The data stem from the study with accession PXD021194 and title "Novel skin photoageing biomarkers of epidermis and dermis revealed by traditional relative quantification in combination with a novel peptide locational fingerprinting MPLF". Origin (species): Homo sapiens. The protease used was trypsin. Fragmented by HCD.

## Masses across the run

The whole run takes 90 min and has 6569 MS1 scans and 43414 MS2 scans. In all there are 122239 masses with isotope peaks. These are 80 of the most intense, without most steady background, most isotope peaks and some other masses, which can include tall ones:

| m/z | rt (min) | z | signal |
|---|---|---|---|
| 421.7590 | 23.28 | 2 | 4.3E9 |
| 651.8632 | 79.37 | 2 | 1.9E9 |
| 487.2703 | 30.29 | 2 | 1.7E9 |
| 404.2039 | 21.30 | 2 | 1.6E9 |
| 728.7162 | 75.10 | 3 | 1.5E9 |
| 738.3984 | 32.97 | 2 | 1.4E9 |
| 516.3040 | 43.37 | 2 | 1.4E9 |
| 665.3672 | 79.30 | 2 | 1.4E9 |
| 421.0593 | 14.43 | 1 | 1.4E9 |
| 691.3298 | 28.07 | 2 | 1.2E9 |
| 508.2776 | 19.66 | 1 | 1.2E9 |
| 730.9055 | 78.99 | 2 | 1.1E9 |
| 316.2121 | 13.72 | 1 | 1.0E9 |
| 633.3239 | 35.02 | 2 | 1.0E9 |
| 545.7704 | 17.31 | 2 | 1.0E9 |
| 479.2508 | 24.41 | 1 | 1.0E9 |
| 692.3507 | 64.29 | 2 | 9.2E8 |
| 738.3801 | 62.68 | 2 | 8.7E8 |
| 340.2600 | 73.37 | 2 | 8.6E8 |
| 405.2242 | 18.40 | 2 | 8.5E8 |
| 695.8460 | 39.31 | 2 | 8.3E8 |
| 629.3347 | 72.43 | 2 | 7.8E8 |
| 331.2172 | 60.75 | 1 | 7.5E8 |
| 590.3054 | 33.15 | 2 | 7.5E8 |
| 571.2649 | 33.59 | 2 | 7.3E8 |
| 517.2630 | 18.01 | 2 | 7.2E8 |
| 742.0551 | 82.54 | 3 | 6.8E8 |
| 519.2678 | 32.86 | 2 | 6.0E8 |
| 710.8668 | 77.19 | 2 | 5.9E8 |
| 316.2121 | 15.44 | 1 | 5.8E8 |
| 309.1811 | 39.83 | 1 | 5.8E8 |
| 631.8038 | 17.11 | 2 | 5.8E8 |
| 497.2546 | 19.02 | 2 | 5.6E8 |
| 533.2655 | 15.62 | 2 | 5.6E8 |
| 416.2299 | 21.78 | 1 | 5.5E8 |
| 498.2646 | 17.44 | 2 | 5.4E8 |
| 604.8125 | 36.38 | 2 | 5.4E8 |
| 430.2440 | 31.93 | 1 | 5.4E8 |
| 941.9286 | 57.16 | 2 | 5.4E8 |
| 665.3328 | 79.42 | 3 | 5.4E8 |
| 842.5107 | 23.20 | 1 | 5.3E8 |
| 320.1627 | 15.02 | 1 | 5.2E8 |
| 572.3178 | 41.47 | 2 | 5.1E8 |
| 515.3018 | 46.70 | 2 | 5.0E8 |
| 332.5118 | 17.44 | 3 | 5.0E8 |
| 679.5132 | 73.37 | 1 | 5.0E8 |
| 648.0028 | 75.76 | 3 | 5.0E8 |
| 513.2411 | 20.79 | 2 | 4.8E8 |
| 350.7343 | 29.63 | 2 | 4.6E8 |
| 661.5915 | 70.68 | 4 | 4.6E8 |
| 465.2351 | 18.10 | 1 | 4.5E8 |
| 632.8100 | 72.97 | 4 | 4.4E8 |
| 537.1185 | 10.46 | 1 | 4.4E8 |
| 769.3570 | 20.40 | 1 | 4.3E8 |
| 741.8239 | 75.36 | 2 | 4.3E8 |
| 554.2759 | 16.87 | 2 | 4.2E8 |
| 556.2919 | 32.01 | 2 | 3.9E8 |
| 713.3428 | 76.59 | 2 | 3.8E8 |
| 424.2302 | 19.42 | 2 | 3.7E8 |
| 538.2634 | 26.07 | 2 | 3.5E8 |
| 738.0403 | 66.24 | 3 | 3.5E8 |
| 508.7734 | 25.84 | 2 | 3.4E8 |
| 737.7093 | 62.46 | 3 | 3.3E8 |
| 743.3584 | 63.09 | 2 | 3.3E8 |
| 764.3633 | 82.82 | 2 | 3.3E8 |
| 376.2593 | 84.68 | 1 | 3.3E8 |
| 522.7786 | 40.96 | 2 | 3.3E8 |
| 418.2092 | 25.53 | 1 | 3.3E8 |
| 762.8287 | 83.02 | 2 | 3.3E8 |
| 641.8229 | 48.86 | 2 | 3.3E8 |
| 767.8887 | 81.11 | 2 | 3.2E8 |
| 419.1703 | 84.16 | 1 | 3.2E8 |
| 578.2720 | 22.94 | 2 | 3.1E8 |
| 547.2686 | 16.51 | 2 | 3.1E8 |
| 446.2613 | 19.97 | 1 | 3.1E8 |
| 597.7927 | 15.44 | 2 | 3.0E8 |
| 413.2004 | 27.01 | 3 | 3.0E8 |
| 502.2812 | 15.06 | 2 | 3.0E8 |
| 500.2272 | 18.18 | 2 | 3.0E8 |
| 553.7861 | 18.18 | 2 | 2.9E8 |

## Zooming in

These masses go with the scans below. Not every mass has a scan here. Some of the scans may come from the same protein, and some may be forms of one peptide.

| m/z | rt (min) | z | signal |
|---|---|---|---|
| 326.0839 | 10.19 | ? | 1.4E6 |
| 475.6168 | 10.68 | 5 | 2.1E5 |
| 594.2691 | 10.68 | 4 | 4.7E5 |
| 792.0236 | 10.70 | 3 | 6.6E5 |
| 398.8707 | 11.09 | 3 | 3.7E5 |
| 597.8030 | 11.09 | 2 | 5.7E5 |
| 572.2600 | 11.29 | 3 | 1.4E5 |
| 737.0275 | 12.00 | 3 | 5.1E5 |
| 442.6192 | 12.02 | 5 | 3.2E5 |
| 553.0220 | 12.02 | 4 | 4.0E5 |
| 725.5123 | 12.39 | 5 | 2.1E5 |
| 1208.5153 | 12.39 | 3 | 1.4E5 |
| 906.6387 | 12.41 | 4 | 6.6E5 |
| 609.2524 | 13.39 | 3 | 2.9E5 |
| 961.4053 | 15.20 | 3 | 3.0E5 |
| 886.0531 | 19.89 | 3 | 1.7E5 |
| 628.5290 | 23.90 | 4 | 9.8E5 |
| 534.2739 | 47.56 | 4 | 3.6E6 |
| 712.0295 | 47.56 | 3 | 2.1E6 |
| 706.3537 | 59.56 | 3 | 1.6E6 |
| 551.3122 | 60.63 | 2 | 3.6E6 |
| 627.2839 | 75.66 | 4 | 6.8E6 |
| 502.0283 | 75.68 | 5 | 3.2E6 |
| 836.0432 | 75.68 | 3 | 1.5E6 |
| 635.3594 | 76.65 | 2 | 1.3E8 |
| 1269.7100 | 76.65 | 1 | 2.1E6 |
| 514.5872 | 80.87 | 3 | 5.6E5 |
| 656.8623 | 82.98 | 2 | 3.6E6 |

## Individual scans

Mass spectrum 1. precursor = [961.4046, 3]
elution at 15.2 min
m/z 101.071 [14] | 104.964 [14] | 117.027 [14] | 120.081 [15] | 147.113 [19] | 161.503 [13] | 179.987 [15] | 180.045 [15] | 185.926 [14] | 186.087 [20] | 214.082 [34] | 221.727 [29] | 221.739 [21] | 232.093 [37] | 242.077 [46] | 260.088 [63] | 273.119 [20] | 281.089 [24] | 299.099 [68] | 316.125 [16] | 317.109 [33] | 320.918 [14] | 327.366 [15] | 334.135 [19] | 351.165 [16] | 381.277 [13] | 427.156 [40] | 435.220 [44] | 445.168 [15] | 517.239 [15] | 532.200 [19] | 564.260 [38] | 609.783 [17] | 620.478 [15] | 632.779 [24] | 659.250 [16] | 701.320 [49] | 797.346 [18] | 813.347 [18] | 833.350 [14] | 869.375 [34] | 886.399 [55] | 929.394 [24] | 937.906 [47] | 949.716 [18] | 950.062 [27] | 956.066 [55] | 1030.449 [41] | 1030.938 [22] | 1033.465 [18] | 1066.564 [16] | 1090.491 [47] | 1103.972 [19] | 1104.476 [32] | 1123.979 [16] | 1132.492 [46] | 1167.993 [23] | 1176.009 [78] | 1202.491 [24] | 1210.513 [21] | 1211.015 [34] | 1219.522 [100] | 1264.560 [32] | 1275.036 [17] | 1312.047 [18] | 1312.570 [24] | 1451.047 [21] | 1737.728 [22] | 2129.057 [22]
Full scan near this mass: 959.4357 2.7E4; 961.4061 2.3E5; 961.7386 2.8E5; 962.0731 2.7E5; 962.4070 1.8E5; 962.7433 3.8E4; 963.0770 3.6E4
Identified fragments: y1 (147.113), y5 (435.220), y6 (564.260), y7 (701.320), y7^2+ (351.165), y9 (886.399), y10 (1033.465), y10^2+ (517.239), y11 (1090.491), y13 (1264.560), y13^2+ (632.779), y17^2+ (797.346), y19 (1737.728), y19^2+ (869.375), y20^2+ (937.906), y22^2+ (1030.449), y23^2+ (1103.972), y24^2+ (1132.492), y25^2+ (1176.009), y26^2+ (1219.522), y28^2+ (1312.047), b3 (260.088), b4 (317.109), b5 (445.168), b6 (532.200), b13 (1202.491), y20-NH3^2+ (929.394), y24-NH3^2+ (1123.979), y26-H2O^2+ (1210.513), y26-NH3^2+ (1211.015), y27-NH3^2+ (1275.036), b3-H2O (242.077), b4-H2O (299.099), b5-H2O (427.156), a3 (232.093), internal-GQ (186.087), internal-SGQ (273.119), Q immonium (101.071), F immonium (120.081), y23^2+ M+1 (1104.476)
Proposed peptide: (fo)-SGSGQSSGFGQHGSGSGQSSGFGQHESGSGK
Posterior probability: 0.85
Other candidates: other 0.15
Source protein: Filaggrin-2 (FLG2, Q5D862)

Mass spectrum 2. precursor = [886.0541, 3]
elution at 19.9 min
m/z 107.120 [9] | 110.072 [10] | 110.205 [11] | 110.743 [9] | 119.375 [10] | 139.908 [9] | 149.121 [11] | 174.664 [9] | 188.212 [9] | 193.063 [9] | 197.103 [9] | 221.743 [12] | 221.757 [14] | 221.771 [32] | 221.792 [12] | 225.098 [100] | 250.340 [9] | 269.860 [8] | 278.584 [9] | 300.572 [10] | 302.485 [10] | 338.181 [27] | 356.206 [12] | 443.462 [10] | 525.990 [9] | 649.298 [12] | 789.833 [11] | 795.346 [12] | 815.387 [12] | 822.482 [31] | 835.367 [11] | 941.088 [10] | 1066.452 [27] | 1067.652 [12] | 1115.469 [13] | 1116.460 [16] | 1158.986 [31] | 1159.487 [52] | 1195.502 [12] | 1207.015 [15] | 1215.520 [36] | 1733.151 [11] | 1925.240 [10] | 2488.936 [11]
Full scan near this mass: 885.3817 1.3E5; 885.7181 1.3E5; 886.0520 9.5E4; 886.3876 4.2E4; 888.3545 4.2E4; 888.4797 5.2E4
Identified fragments: y7 (835.367), y10 (1066.452), y11 (1195.502), y20^2+ (1115.469), y21^2+ (1158.986), y22^2+ (1215.520), b2 (225.098), b3 (338.181), y22-NH3^2+ (1207.015), a2 (197.103), H immonium (110.072), y21^2+ M+1 (1159.487)
Proposed peptide: SHISPSRESGEEYESGSGSNSWER via the M+2 peak
Posterior probability: 0.90
Other candidates: none
Source protein: Filaggrin-2 (FLG2, Q5D862)

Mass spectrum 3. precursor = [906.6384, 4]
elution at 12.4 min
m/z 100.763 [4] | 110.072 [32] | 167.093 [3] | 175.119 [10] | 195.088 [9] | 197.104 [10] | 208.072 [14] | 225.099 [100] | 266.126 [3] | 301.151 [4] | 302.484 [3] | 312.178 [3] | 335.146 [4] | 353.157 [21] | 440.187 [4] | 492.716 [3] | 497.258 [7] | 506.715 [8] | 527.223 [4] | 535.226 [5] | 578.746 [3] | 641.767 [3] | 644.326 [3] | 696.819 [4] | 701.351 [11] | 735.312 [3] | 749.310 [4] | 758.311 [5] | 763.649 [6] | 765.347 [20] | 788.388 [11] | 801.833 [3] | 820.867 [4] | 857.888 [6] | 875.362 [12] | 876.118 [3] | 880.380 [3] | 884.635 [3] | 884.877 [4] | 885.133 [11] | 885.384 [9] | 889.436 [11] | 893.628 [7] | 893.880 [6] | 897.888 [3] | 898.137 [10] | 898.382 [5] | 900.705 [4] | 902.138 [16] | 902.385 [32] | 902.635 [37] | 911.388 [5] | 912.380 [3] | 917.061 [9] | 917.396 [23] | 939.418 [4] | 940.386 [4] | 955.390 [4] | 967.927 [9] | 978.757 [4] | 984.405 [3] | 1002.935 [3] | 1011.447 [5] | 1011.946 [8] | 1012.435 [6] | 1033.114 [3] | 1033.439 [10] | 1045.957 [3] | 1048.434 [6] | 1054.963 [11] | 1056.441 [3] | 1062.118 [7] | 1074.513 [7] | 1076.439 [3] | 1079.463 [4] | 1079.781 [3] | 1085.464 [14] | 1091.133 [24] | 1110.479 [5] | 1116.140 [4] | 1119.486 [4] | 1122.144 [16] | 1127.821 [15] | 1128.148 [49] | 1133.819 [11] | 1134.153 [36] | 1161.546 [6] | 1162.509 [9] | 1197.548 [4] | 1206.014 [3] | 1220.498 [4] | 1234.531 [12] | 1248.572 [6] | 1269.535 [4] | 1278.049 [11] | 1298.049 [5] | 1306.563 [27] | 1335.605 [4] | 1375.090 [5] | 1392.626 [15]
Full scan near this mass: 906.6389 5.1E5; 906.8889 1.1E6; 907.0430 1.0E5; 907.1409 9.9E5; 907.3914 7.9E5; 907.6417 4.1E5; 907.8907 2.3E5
Identified fragments: y1 (175.119), y2 (312.178), y4 (497.258), y5 (644.326), y6 (701.351), y7 (788.388), y8 (889.436), y10 (1074.513), y11 (1161.546), y12 (1248.572), y13 (1335.605), y14 (1392.626), y14^2+ (696.819), y15^2+ (765.347), y17^2+ (857.888), y18^2+ (939.418), y19^2+ (967.927), y20^2+ (1011.447), y21^2+ (1054.963), y23^2+ (1162.509), y24^2+ (1206.014), y25^2+ (1234.531), y26^2+ (1278.049), y27^2+ (1306.563), y28^2+ (1375.090), y28^3+ (917.061), y30^3+ (978.757), y31^3+ (1033.114), y33^3+ (1091.133), y34^3+ (1133.819), y35^4+ (884.877), b2 (225.099), b3 (353.157), b4 (440.187), b5 (527.223), b8 (875.362), b9 (1012.435), b9^2+ (506.715), b10^2+ (535.226), b11^2+ (578.746), b15^2+ (758.311), b16^2+ (801.833), b19^2+ (955.390), b23^3+ (763.649), b28^3+ (912.380), y16-NH3^2+ (820.867), y20-NH3^2+ (1002.935), y21-H2O^2+ (1045.957), y22-NH3^2+ (1110.479), y26-NH3^2+ (1269.535), y27-NH3^2+ (1298.049), b3-H2O (335.146), b13-H2O^2+ (641.767), b15-H2O^2+ (749.310), a2 (197.104), p-H2O^4+ (902.138), p-NH3^4+ (902.385), internal-HG-CO (167.093), internal-HG (195.088), internal-HQ (266.126), H immonium (110.072), y35^4+ M+1 (885.133), y35^4+ M+2 (885.384), p-NH3^4+ M+1 (902.635), y28^3+ M+1 (917.396), y20^2+ M+1 (1011.946), y34^3+ M+1 (1134.153)
Proposed peptide: SHQSSYGQHGSGSSQSSGYGQHGSSSGQTSGFGQHR
Posterior probability: 0.99
Other candidates: none
Source protein: Filaggrin-2 (FLG2, Q5D862)

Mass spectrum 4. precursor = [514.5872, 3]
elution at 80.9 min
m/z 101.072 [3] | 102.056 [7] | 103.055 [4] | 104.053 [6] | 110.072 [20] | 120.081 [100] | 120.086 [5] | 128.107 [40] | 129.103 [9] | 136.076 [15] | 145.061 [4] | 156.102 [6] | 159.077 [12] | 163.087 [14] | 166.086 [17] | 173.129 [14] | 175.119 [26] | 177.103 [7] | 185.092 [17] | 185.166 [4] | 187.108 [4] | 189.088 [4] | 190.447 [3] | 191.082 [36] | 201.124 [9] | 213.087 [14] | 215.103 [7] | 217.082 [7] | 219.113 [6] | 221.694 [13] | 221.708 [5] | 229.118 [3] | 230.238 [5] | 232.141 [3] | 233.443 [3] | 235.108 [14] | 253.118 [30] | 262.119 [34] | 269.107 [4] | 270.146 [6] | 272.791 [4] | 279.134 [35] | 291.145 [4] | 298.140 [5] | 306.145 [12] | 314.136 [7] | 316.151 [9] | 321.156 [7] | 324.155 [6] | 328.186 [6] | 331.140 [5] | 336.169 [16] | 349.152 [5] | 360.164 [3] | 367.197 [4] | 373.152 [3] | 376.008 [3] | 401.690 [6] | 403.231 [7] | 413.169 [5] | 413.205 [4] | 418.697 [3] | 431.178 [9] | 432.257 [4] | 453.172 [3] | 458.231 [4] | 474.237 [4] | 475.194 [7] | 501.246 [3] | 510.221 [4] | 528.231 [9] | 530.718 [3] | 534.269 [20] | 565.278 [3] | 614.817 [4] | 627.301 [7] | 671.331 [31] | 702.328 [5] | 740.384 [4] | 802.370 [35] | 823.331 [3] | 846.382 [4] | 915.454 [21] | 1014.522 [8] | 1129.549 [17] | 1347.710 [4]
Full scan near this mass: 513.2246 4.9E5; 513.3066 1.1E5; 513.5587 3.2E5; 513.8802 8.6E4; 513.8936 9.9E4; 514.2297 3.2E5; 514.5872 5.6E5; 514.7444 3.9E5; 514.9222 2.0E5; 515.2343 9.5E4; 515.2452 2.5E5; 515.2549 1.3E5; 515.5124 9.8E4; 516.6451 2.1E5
Identified fragments: y1 (175.119), y3 (403.231), y4 (534.269), y5 (671.331), y5^2+ (336.169), y6 (802.370), y6^2+ (401.690), y7 (915.454), y7^2+ (458.231), y8 (1014.522), y9 (1129.549), y9^2+ (565.278), y10^2+ (614.817), b2 (213.087), b3 (314.136), b4 (413.205), b5 (528.231), b6 (627.301), b7 (740.384), b5-H2O (510.221), a2 (185.092), internal-DTV-H2O (298.140), internal-DTV (316.151), internal-DVI (328.186), internal-DTVD (431.178), M immonium (104.053), H immonium (110.072)
Proposed peptide: PDTVDVIMHMLDR
Posterior probability: 0.99
Other candidates: none
Source protein: Filaggrin-2 (FLG2, Q5D862)

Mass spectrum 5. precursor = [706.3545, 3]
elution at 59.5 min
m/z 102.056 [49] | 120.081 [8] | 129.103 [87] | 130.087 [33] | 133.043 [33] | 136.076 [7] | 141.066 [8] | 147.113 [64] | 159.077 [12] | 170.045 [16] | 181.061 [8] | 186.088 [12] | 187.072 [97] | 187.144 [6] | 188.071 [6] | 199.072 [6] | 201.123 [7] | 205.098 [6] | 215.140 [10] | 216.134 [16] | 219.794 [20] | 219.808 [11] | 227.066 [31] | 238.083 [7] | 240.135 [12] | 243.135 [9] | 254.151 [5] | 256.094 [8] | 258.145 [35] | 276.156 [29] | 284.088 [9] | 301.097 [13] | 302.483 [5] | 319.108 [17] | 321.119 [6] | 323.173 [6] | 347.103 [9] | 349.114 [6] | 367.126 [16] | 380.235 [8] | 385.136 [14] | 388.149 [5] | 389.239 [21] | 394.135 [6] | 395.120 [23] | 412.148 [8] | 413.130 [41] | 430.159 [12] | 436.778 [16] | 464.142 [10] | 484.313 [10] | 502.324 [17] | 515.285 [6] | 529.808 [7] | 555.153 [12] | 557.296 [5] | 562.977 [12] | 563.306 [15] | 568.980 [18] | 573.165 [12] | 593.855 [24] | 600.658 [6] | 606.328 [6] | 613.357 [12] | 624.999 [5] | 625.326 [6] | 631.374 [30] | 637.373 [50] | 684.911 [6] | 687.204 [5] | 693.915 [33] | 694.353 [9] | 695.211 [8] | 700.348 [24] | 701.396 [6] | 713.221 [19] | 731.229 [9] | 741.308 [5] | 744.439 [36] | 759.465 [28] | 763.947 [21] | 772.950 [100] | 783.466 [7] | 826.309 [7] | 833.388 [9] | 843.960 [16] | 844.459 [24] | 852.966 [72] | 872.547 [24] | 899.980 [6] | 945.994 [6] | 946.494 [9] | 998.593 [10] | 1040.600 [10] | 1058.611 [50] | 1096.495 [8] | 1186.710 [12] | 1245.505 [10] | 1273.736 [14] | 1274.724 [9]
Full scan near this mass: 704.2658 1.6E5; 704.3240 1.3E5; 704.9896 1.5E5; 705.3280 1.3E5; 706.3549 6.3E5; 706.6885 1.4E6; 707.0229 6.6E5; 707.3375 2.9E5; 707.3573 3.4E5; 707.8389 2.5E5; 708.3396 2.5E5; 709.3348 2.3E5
Identified fragments: y1 (147.113), y2 (276.156), y3 (389.239), y4 (502.324), y6 (759.465), y6^2+ (380.235), y7 (872.547), y7^2+ (436.778), y9 (1058.611), y9^2+ (529.808), y10 (1186.710), y10^2+ (593.855), y11 (1273.736), y11^2+ (637.373), y12^2+ (693.915), y13^2+ (744.439), y14^2+ (772.950), y15^2+ (852.966), y17^2+ (945.994), b2 (227.066), b3 (284.088), b4 (413.130), b5 (573.165), b7 (731.229), b12 (1245.505), y1-H2O (129.103), y1-NH3 (130.087), y2-H2O (258.145), y4-H2O (484.313), y5-H2O (613.357), y9-H2O (1040.600), y12-H2O^2+ (684.911), y14-H2O^2+ (763.947), y15-H2O^2+ (843.960), y15-NH3^2+ (844.459), b4-H2O (395.120), b5-H2O (555.153), b7-H2O (713.221), b8-H2O (826.309), a2 (199.072), a3 (256.094), a4 (385.136), p-H2O^3+ (700.348), internal-GT-H2O (141.066), internal-GT (159.077), internal-GE (187.072), internal-TL-CO (187.144), internal-LS (201.123), internal-TL (215.140), internal-SK (216.134), internal-EL (243.135), internal-C(cam)GT-H2O (301.097), internal-C(cam)GT (319.108), internal-GEC(cam) (347.103), E immonium (102.056), C(cam) immonium (133.043), y17^2+ M+1 (946.494)
Proposed peptide: (pyro)-QDGEC(cam)GTLSKGELKELLEK
Posterior probability: 0.99
Other candidates: none
Source protein: Filaggrin-2 (FLG2, Q5D862)

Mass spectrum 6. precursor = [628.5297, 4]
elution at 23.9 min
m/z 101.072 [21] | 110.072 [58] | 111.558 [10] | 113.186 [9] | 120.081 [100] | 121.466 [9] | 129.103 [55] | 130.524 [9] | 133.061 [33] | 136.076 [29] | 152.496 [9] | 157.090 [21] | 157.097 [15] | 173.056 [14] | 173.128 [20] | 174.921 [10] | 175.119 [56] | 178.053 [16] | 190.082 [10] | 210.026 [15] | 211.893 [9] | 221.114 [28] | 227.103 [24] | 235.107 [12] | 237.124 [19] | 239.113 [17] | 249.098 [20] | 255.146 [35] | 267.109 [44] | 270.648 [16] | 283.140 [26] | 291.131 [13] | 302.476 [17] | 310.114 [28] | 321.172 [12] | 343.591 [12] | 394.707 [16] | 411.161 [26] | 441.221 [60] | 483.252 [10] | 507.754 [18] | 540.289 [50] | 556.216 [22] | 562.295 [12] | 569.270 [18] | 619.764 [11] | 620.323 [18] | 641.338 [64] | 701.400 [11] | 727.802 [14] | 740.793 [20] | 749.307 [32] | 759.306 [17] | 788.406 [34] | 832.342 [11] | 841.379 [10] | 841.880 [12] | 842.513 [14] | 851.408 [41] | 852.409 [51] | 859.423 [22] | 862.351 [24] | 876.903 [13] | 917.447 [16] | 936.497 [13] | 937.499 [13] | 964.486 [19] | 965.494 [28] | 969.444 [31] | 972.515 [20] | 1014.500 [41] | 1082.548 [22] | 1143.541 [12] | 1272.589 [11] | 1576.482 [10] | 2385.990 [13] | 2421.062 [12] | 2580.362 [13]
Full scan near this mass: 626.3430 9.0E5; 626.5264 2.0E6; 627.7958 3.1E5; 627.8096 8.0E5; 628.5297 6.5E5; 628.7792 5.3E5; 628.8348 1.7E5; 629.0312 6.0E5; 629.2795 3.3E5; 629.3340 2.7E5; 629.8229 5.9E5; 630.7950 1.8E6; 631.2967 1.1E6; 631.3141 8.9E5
Identified fragments: y1 (175.119), y3 (441.221), y3^2+ (221.114), y4 (540.289), y4^2+ (270.648), y5 (641.338), y5^2+ (321.172), y6 (788.406), y6^2+ (394.707), y7 (917.447), y8 (1014.500), y8^2+ (507.754), y9 (1143.541), y10 (1272.589), y14^2+ (841.379), y15^2+ (876.903), y17^2+ (969.444), b1 (173.056), b2 (310.114), b3 (411.161), b6 (759.306), b13^2+ (749.307), b15^2+ (862.351), b4-H2O (556.216), b13-NH3^2+ (740.793), internal-EP (227.103), internal-HT (239.113), internal-HE-H2O (249.098), internal-HE (267.109), Q immonium (101.072), H immonium (110.072), F immonium (120.081), Y immonium (136.076), y14^2+ M+1 (841.880)
Proposed peptide: (carb)-EHTYGQAGSQHEEPEFTVHER
Posterior probability: 0.85
Other candidates: other 0.15
Source protein: Filaggrin-2 (FLG2, Q5D862)

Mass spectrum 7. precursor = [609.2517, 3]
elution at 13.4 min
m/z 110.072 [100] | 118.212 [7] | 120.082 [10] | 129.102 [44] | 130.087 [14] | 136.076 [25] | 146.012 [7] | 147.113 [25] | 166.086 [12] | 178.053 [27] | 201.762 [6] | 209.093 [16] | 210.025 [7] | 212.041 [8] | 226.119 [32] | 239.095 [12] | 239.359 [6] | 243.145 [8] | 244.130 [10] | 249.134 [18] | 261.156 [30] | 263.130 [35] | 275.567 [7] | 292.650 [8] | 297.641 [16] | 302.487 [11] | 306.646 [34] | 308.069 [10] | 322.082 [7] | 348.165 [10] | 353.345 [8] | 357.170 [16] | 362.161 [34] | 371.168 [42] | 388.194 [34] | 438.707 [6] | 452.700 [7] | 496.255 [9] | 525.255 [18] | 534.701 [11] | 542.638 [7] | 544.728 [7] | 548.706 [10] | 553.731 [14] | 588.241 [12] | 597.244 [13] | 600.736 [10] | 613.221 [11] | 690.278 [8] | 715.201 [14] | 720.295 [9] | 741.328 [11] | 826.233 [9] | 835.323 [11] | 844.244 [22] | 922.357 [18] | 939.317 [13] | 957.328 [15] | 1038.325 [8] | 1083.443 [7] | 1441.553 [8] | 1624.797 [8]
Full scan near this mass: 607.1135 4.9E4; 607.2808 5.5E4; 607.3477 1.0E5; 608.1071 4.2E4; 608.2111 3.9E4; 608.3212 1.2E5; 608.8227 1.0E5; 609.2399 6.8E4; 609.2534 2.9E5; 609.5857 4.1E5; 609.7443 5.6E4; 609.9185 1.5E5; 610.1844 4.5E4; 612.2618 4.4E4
Identified fragments: y1 (166.086), y7 (720.295), y8 (835.323), y9 (922.357), b4 (388.194), b5 (525.255), b5^2+ (263.130), b6^2+ (306.646), b7 (741.328), b7^2+ (371.168), b8^2+ (452.700), b10^2+ (553.731), b11^2+ (597.244), b13^2+ (690.278), b6-H2O^2+ (297.641), b7-H2O^2+ (362.161), b10-H2O^2+ (544.728), b11-H2O^2+ (588.241), H immonium (110.072), F immonium (120.082), Y immonium (136.076)
Proposed peptide: RSSGHSEYSDSEGHSGF
Posterior probability: 0.99
Other candidates: none
Source protein: Filaggrin-2 (FLG2, Q5D862)

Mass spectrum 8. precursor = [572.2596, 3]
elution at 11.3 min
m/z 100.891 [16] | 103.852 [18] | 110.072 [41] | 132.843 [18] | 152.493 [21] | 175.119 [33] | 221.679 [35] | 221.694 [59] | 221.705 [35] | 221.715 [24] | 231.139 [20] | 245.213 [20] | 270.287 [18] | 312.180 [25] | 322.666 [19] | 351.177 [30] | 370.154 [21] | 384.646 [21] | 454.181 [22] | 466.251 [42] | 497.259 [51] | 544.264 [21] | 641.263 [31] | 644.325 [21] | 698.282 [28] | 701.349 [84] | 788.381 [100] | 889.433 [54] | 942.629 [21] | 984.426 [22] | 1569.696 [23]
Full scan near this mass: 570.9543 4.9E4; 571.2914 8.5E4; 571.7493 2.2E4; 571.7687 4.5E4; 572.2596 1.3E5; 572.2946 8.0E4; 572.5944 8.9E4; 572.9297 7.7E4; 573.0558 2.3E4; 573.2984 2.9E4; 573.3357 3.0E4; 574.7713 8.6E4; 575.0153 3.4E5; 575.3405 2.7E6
Against scan 3, the neutral mass is about 1908.77 Da lighter. The peaks in common include that scan's y1, y2, y4, y5, y6, y7 and y8.
Identified fragments: y1 (175.119), y2 (312.180), y4 (497.259), y5 (644.325), y5^2+ (322.666), y6 (701.349), y6^2+ (351.177), y7 (788.381), y8 (889.433), b7 (641.263), b8 (698.282), H immonium (110.072)
Proposed peptide: GQHGSSSGQTSGFGQHR
Posterior probability: 0.99
Other candidates: none
Source protein: Filaggrin-2 (FLG2, Q5D862)

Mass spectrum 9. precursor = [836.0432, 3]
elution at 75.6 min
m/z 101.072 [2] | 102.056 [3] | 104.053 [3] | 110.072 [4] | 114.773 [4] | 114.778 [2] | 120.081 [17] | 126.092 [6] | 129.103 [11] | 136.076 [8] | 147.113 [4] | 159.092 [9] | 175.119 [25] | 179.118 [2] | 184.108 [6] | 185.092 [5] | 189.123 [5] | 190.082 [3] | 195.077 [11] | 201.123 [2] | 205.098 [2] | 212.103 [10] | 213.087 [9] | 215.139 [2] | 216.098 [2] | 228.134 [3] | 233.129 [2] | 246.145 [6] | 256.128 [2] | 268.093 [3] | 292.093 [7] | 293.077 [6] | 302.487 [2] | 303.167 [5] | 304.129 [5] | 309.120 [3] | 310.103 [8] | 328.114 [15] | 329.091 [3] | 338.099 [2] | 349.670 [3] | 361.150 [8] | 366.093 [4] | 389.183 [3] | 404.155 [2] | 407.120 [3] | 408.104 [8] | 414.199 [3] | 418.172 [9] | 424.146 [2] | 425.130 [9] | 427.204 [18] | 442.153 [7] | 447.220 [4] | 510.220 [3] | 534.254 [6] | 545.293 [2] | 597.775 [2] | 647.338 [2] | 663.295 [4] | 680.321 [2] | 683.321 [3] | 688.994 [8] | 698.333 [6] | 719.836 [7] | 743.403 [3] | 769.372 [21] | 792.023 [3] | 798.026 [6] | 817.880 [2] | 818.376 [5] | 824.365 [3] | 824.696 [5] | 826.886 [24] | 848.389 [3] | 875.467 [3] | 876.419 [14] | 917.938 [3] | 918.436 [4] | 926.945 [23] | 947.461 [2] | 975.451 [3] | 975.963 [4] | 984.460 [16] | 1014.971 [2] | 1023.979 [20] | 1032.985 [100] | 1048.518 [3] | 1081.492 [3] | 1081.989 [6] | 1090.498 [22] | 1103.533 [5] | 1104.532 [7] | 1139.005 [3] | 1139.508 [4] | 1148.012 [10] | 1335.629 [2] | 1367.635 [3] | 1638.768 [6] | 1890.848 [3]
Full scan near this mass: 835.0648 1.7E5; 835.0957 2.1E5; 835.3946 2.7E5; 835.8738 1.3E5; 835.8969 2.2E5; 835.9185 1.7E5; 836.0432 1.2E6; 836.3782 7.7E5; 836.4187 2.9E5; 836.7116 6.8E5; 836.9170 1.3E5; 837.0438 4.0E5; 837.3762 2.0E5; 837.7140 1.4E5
Identified fragments: y1 (175.119), y3 (427.204), y5 (698.333), y5^2+ (349.670), y9^2+ (597.775), y10^2+ (663.295), y11^2+ (719.836), y12^2+ (769.372), y13^2+ (826.886), y14^2+ (876.419), y15^2+ (926.945), y16^2+ (984.460), y17^2+ (1032.985), y18^2+ (1090.498), y19^2+ (1148.012), y20^3+ (798.026), b2 (212.103), b4 (442.153), y3-H2O^2+ (205.098), y5-H2O (680.321), y13-H2O^2+ (817.880), y13-NH3^2+ (818.376), y15-H2O^2+ (917.938), y15-NH3^2+ (918.436), y16-H2O^2+ (975.451), y17-H2O^2+ (1023.979), y18-H2O^2+ (1081.492), y18-NH3^2+ (1081.989), y19-H2O^2+ (1139.005), y19-NH3^2+ (1139.508), b2-NH3 (195.077), b3-H2O (309.120), b3-NH3 (310.103), b4-H2O (424.146), b4-NH3 (425.130), a2 (184.108), internal-PD-CO (185.092), internal-TV (201.123), internal-PD (213.087), internal-PDD (328.114), M immonium (104.053), H immonium (110.072)
Proposed peptide: NPDDPDTVDVIMHMLDRDHDR
Posterior probability: 0.99
Other candidates: none
Source protein: Filaggrin-2 (FLG2, Q5D862)

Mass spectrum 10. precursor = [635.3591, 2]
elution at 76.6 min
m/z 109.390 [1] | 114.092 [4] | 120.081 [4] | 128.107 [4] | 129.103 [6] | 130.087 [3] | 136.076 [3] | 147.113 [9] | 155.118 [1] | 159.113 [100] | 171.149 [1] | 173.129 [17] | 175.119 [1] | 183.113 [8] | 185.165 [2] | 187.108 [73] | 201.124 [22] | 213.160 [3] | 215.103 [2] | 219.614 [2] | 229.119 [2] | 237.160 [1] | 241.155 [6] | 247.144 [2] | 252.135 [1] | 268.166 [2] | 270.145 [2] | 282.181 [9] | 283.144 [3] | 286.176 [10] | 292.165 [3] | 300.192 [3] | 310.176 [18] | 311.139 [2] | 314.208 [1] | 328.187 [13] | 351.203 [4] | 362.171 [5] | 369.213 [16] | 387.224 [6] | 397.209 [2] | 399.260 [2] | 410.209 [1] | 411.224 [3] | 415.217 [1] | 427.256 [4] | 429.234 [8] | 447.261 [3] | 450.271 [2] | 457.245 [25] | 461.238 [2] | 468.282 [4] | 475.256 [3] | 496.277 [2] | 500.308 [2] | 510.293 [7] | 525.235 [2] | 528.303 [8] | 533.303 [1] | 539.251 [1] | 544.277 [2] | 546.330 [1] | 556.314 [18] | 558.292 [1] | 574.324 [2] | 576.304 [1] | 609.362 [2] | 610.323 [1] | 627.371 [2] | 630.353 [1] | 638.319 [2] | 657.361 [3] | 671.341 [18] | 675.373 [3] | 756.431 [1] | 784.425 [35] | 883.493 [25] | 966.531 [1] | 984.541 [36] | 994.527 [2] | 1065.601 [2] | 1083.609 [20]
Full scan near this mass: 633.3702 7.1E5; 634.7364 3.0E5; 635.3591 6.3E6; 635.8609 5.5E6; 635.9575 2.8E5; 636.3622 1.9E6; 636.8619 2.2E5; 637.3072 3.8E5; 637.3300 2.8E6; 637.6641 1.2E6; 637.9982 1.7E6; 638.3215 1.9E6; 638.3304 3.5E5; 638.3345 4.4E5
Identified fragments: y1 (147.113), y2 (310.176), y3 (457.245), y4 (556.314), y5 (671.341), y6 (784.425), y7 (883.493), y8 (984.541), y9 (1083.609), b2 (187.108), b3 (286.176), b4 (387.224), y1-H2O (129.103), y1-NH3 (130.087), y2-H2O (292.165), y8-H2O (966.531), y9-H2O (1065.601), y9-H2O^2+ (533.303), b3-H2O (268.166), b4-H2O (369.213), b5-H2O (468.282), a2 (159.113), internal-VT-CO (173.129), internal-VT-H2O (183.113), internal-VI-CO (185.165), internal-VT (201.124), internal-VI (213.160), internal-DV (215.103), internal-ID (229.119), internal-VF (247.144), internal-VVT-H2O (282.181), internal-FY-CO (283.144), internal-VVT (300.192), internal-FY (311.139), internal-TVI (314.208), internal-VID (328.187), internal-DVF (362.171), internal-VVTV (399.260), internal-VFY (410.209), internal-VIDV (427.256), internal-TVID (429.234), internal-IDVF (475.256), internal-DVFY (525.235), F immonium (120.081), Y immonium (136.076)
Proposed peptide: SVVTVIDVFYK
Posterior probability: 0.99
Other candidates: none
Source protein: Filaggrin-2 (FLG2, Q5D862)

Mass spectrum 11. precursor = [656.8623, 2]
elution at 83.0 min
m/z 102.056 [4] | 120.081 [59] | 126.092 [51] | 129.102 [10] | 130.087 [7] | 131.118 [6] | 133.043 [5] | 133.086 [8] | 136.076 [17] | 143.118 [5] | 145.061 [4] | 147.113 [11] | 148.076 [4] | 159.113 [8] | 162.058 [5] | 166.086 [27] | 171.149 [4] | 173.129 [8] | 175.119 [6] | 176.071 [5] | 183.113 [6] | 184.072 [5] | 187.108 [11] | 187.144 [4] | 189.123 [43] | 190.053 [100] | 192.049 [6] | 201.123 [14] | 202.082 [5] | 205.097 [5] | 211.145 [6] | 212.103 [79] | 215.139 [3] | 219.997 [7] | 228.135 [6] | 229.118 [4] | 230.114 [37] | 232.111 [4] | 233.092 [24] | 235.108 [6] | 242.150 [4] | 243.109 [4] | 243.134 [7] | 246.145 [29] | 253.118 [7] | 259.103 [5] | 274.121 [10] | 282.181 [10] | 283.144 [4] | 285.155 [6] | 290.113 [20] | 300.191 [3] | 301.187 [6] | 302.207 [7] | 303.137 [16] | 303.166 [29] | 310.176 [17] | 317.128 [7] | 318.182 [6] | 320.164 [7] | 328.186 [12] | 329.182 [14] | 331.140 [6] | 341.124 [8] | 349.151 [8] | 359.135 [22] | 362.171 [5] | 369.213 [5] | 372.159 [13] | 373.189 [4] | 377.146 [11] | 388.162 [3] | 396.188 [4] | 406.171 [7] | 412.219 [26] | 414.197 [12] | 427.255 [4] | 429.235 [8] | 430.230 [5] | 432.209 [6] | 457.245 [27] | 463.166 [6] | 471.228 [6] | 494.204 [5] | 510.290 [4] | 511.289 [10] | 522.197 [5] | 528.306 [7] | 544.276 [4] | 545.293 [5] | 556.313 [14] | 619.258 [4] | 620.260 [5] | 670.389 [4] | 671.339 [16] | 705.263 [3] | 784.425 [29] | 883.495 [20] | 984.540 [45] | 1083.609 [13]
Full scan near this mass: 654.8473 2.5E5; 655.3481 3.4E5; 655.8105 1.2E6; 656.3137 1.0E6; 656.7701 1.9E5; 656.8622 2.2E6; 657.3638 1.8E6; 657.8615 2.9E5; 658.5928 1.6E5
Against scan 10, the neutral mass is about 43.01 Da heavier. The peaks in common include that scan's y2, y3, y4, y5, y6, y7, y8 and y9. Shifted by that mass: that scan's b2 to 230.114, b3 to 329.182, b4 to 430.230.
Identified fragments: y1 (147.113), y2 (310.176), y3 (457.245), y4 (556.313), y5 (671.339), y6 (784.425), y7 (883.495), y8 (984.540), y9 (1083.609), b2 (230.114), b3 (329.182), b4 (430.230), y1-H2O (129.102), y1-NH3 (130.087), b2-H2O (212.103), b4-H2O (412.219), b5-H2O (511.289), a3 (301.187), internal-VVT-H2O (282.181), internal-VVT (300.191), internal-VID (328.186), internal-DVF (362.171), internal-VIDV (427.255), internal-TVID (429.235), F immonium (120.081), Y immonium (136.076)
Proposed peptide: (carb)-SVVTVIDVFYK
Posterior probability: 0.85
Other candidates: other 0.15
Source protein: Filaggrin-2 (FLG2, Q5D862)

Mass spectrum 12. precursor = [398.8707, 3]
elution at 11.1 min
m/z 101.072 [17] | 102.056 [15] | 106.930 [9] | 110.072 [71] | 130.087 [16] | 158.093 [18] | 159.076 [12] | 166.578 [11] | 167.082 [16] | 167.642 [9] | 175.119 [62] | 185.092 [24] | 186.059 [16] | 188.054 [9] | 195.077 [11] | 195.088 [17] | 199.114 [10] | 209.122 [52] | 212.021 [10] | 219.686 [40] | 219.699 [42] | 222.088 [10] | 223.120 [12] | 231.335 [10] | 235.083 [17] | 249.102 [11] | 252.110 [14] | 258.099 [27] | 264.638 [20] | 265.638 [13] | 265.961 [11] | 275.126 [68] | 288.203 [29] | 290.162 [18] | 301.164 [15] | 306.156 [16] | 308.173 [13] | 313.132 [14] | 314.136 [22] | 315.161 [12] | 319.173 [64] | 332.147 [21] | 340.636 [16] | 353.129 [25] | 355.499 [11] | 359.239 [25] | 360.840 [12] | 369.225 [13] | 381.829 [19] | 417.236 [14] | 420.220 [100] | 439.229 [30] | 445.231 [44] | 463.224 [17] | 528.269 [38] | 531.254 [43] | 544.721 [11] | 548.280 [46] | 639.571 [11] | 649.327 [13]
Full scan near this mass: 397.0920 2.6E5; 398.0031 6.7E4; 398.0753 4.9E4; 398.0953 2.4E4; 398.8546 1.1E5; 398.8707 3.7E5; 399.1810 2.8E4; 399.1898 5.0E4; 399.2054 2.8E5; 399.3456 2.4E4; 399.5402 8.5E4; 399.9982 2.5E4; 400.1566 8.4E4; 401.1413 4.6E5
Identified fragments: y1 (175.119), y3 (319.173), y4 (420.220), y5 (548.280), y6 (649.327), b2 (275.126), b3 (332.147), b3^2+ (166.578), b4 (445.231), b4^2+ (223.120), y1-NH3 (158.093), y3-H2O (301.164), y5-NH3 (531.254), y5-H2O^2+ (265.638), b3-H2O (314.136), b5-H2O (528.269), b5-H2O^2+ (264.638), b6-H2O^2+ (315.161), a4 (417.236), internal-TG (159.076), internal-HG (195.088), internal-HGL (308.173), Q immonium (101.072), H immonium (110.072)
Proposed peptide: HHGLTTQTGSR
Posterior probability: 0.99
Other candidates: none
Source protein: Filaggrin-2 (FLG2, Q5D862)

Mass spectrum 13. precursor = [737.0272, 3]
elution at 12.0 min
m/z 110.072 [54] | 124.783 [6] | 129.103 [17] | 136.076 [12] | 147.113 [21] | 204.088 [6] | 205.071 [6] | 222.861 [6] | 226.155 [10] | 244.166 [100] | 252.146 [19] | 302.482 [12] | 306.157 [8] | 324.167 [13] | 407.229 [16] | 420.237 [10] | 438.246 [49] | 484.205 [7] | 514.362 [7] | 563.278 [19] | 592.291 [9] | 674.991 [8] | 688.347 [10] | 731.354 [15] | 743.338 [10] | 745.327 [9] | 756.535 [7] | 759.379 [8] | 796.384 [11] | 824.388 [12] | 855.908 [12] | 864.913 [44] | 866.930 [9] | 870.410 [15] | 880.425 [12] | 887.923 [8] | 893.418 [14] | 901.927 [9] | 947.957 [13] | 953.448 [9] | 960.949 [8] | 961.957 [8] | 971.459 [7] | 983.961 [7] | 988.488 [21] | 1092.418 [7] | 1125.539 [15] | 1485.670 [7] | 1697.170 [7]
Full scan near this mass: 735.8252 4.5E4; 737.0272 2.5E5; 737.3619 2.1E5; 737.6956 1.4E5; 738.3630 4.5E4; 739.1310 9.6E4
Identified fragments: y1 (147.113), y2 (244.166), y3 (407.229), y6 (688.347), y7 (759.379), y9 (988.488), y10 (1125.539), y10^2+ (563.278), y14^2+ (796.384), y15^2+ (864.913), b3 (324.167), y1-H2O (129.103), y2-H2O (226.155), y8-NH3 (870.410), y9-NH3 (971.459), y15-H2O^2+ (855.908), b3-H2O (306.157), b15-NH3^2+ (824.388), H immonium (110.072), Y immonium (136.076)
Proposed peptide: VSHRHSEHIHTQAGSHYPK via the M+1 peak
Posterior probability: 0.90
Other candidates: none
Source protein: Filaggrin-2 (FLG2, Q5D862)

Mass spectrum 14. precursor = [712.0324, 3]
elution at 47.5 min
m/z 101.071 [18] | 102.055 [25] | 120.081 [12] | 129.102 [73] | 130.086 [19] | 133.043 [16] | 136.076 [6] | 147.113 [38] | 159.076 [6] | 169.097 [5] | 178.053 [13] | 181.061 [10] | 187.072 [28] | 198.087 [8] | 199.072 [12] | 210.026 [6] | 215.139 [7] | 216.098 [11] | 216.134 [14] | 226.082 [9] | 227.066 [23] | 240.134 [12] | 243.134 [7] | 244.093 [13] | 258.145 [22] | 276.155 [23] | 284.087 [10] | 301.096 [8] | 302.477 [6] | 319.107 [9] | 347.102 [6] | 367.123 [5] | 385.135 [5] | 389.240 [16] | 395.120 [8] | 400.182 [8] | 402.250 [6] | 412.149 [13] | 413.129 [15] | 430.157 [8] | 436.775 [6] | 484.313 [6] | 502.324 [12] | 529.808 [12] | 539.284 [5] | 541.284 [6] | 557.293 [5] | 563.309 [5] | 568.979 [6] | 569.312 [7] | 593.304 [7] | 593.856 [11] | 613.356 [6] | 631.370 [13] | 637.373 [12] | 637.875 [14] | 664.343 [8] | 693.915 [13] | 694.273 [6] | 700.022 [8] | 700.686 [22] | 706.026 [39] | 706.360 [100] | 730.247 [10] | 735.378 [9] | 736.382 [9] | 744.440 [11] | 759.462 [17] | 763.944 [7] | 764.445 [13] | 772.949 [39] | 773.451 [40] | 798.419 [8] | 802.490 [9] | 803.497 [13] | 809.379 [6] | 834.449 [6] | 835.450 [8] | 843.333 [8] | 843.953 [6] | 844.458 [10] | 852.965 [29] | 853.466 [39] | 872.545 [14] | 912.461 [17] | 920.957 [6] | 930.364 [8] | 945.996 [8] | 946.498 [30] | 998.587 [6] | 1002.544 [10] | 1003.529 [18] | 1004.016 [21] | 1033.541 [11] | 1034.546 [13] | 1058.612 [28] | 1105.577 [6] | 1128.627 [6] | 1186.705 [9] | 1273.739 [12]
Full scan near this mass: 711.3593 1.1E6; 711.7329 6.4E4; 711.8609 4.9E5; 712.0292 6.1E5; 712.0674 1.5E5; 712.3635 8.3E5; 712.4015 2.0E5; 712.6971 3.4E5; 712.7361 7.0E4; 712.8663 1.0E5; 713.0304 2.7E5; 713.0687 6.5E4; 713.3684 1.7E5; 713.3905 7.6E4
Against scan 5, the neutral mass is about 17.03 Da heavier. Shared peaks include that scan's y10^2+, y11, y11^2+, y12^2+, y13^2+, y14^2+, y15^2+ and y17^2+. Moved by the same mass: that scan's b2 to 244.093, b4 to 430.157.
Identified fragments: y1 (147.113), y2 (276.155), y3 (389.240), y4 (502.324), y5 (631.370), y6 (759.462), y7 (872.545), y7^2+ (436.775), y9 (1058.612), y9^2+ (529.808), y10 (1186.705), y10^2+ (593.856), y11 (1273.739), y11^2+ (637.373), y12^2+ (693.915), y13^2+ (744.440), y14^2+ (772.949), y15^2+ (852.965), y17^2+ (945.996), b2 (244.093), b4 (430.157), y1-H2O (129.102), y1-NH3 (130.086), y2-H2O (258.145), y4-H2O (484.313), y5-H2O (613.356), y14-H2O^2+ (763.944), y15-H2O^2+ (843.953), y15-NH3^2+ (844.458), b2-H2O (226.082), b2-NH3 (227.066), b3-NH3 (284.087), b4-H2O (412.149), b4-NH3 (413.129), b7-H2O (730.247), b8-H2O (843.333), b9-H2O (930.364), b17-H2O^2+ (920.957), a1 (101.071), a2 (216.098), p-H2O^3+ (706.026), p-NH3^3+ (706.360), internal-GT (159.076), internal-GE (187.072), internal-TL (215.139), internal-SK (216.134), internal-EL (243.134), internal-C(cam)GT-H2O (301.096), internal-C(cam)GT (319.107), internal-GEC(cam) (347.102), E immonium (102.055), C(cam) immonium (133.043), y11^2+ M+1 (637.875), y14-H2O^2+ M+1 (764.445), y14^2+ M+1 (773.451), y15^2+ M+1 (853.466)
Proposed peptide: QDGEC(cam)GTLSKGELKELLEK
Posterior probability: 0.99
Other candidates: none
Source protein: Filaggrin-2 (FLG2, Q5D862)

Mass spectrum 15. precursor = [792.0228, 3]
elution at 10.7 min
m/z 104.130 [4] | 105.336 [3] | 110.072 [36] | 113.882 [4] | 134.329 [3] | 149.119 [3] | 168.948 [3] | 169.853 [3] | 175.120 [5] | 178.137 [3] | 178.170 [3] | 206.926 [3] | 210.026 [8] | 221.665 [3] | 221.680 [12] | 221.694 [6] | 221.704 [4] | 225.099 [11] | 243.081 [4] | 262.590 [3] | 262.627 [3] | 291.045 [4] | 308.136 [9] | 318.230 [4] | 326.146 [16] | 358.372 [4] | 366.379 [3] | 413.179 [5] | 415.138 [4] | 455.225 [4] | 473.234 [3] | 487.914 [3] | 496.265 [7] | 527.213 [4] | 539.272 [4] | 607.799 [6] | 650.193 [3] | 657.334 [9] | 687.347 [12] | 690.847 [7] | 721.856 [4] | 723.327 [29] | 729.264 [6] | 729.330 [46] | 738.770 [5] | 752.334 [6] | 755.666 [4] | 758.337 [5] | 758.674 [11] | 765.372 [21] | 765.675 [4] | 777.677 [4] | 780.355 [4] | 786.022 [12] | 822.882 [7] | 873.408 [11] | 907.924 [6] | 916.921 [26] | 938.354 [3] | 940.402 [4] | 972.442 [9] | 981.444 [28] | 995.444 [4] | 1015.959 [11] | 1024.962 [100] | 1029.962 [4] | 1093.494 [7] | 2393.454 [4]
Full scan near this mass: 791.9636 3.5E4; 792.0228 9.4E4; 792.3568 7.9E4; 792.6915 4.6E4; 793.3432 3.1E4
Identified fragments: y1 (175.120), y4 (496.265), y10^2+ (539.272), y11^2+ (607.799), y12^2+ (657.334), y13^2+ (721.856), y14^2+ (765.372), y15^2+ (822.882), y16^2+ (873.408), y17^2+ (916.921), y18^2+ (981.444), y19^2+ (1024.962), y20^2+ (1093.494), y20^3+ (729.330), y21^3+ (758.337), b3 (326.146), b4 (413.179), y17-H2O^2+ (907.924), y18-H2O^2+ (972.442), y19-H2O^2+ (1015.959), b3-H2O (308.136), p-H2O^3+ (786.022), internal-SH (225.099), H immonium (110.072), y21^3+ M+1 (758.674)
Proposed peptide: TSHSESTDSEVHSGGSHRPHSR
Posterior probability: 0.99
Other candidates: none
Source protein: Filaggrin-2 (FLG2, Q5D862)

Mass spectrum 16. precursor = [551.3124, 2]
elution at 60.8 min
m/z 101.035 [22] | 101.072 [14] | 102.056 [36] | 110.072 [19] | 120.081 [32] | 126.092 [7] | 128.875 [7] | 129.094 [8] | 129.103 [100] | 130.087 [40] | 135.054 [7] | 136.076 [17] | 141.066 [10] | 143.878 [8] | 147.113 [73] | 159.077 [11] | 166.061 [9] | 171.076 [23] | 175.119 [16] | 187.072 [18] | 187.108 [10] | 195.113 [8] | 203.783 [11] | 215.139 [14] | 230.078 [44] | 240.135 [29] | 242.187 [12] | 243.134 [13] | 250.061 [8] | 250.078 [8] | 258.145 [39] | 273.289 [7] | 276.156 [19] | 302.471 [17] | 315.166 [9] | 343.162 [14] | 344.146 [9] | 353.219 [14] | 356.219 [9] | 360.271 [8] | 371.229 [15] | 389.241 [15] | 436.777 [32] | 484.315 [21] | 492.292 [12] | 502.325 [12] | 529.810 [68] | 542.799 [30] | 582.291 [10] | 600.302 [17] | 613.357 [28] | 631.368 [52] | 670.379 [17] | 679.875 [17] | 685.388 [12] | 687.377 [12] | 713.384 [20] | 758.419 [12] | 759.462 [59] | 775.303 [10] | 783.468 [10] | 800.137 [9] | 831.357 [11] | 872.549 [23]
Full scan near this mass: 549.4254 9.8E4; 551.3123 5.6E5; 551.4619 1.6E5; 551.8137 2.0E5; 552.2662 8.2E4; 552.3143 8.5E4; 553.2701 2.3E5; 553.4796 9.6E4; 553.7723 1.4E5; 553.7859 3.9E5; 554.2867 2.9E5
Relative to scan 14, this peptide measures about 1032.47 Da lighter. Recurring here: that scan's y1, y2, y3, y4, y5, y6, y7 and y7^2+.
Identified fragments: y1 (147.113), y2 (276.156), y3 (389.241), y4 (502.325), y5 (631.368), y6 (759.462), y7 (872.549), y7^2+ (436.777), b1 (101.035), b2 (230.078), b3 (343.162), b5 (600.302), b6 (713.384), y1-H2O (129.103), y1-NH3 (130.087), y2-H2O (258.145), y3-H2O (371.229), y4-H2O (484.315), y5-H2O (613.357), y8-H2O^2+ (492.292), b5-H2O (582.291), a3 (315.166), a6 (685.388), p-NH3^2+ (542.799), internal-EL-CO (215.139), internal-LK (242.187), internal-EL (243.134), internal-ELL (356.219), E immonium (102.056)
Proposed peptide: (carb)-GELKELLEK
Posterior probability: 0.90
Other candidates: none
Source protein: Filaggrin-2 (FLG2, Q5D862)

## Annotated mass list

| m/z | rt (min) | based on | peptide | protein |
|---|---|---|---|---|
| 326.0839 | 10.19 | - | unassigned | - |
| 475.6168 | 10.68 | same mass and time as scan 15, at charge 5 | TSHSESTDSEVHSGGSHRPHSR | FLG2 |
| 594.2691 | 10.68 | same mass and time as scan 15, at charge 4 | TSHSESTDSEVHSGGSHRPHSR | FLG2 |
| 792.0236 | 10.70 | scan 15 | TSHSESTDSEVHSGGSHRPHSR | FLG2 |
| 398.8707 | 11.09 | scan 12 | HHGLTTQTGSR | FLG2 |
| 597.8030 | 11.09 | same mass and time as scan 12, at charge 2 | HHGLTTQTGSR | FLG2 |
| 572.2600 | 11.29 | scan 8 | GQHGSSSGQTSGFGQHR | FLG2 |
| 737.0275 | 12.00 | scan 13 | VSHRHSEHIHTQAGSHYPK via the M+1 peak | FLG2 |
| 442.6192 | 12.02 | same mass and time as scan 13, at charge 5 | VSHRHSEHIHTQAGSHYPK via the M+1 peak | FLG2 |
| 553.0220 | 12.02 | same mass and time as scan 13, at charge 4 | VSHRHSEHIHTQAGSHYPK via the M+1 peak | FLG2 |
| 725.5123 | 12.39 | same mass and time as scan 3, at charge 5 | SHQSSYGQHGSGSSQSSGYGQHGSSSGQTSGFGQHR | FLG2 |
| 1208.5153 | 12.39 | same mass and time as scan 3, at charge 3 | SHQSSYGQHGSGSSQSSGYGQHGSSSGQTSGFGQHR | FLG2 |
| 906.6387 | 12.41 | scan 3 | SHQSSYGQHGSGSSQSSGYGQHGSSSGQTSGFGQHR | FLG2 |
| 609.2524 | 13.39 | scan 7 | RSSGHSEYSDSEGHSGF | FLG2 |
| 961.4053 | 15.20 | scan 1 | (fo)-SGSGQSSGFGQHGSGSGQSSGFGQHESGSGK | FLG2 |
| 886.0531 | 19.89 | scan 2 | SHISPSRESGEEYESGSGSNSWER via the M+2 peak | FLG2 |
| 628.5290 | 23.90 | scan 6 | (carb)-EHTYGQAGSQHEEPEFTVHER | FLG2 |
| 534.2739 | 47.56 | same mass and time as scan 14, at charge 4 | QDGEC(cam)GTLSKGELKELLEK | FLG2 |
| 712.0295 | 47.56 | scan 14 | QDGEC(cam)GTLSKGELKELLEK | FLG2 |
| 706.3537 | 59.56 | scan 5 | (pyro)-QDGEC(cam)GTLSKGELKELLEK | FLG2 |
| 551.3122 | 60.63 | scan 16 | (carb)-GELKELLEK | FLG2 |
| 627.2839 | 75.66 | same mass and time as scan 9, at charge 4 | NPDDPDTVDVIMHMLDRDHDR | FLG2 |
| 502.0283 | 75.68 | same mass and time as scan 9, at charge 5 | NPDDPDTVDVIMHMLDRDHDR | FLG2 |
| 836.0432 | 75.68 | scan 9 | NPDDPDTVDVIMHMLDRDHDR | FLG2 |
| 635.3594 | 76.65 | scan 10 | SVVTVIDVFYK | FLG2 |
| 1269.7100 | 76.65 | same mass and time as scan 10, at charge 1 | SVVTVIDVFYK | FLG2 |
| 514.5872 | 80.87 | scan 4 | PDTVDVIMHMLDR | FLG2 |
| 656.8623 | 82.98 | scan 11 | (carb)-SVVTVIDVFYK | FLG2 |

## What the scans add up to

- Scans 1, 2, 3, 4, 5, 6, 7, 8, 9, 10, 11, 12, 13, 14, 15 and 16: 14 peptides of Filaggrin-2 (FLG2, Q5D862). These scans cover residues 7-17, 21-39, 47-67, 211-234, 840-875, 953-983, 1284-1302, 1574-1616, 1709-1719 and 1799-1815 of its 2391 residues.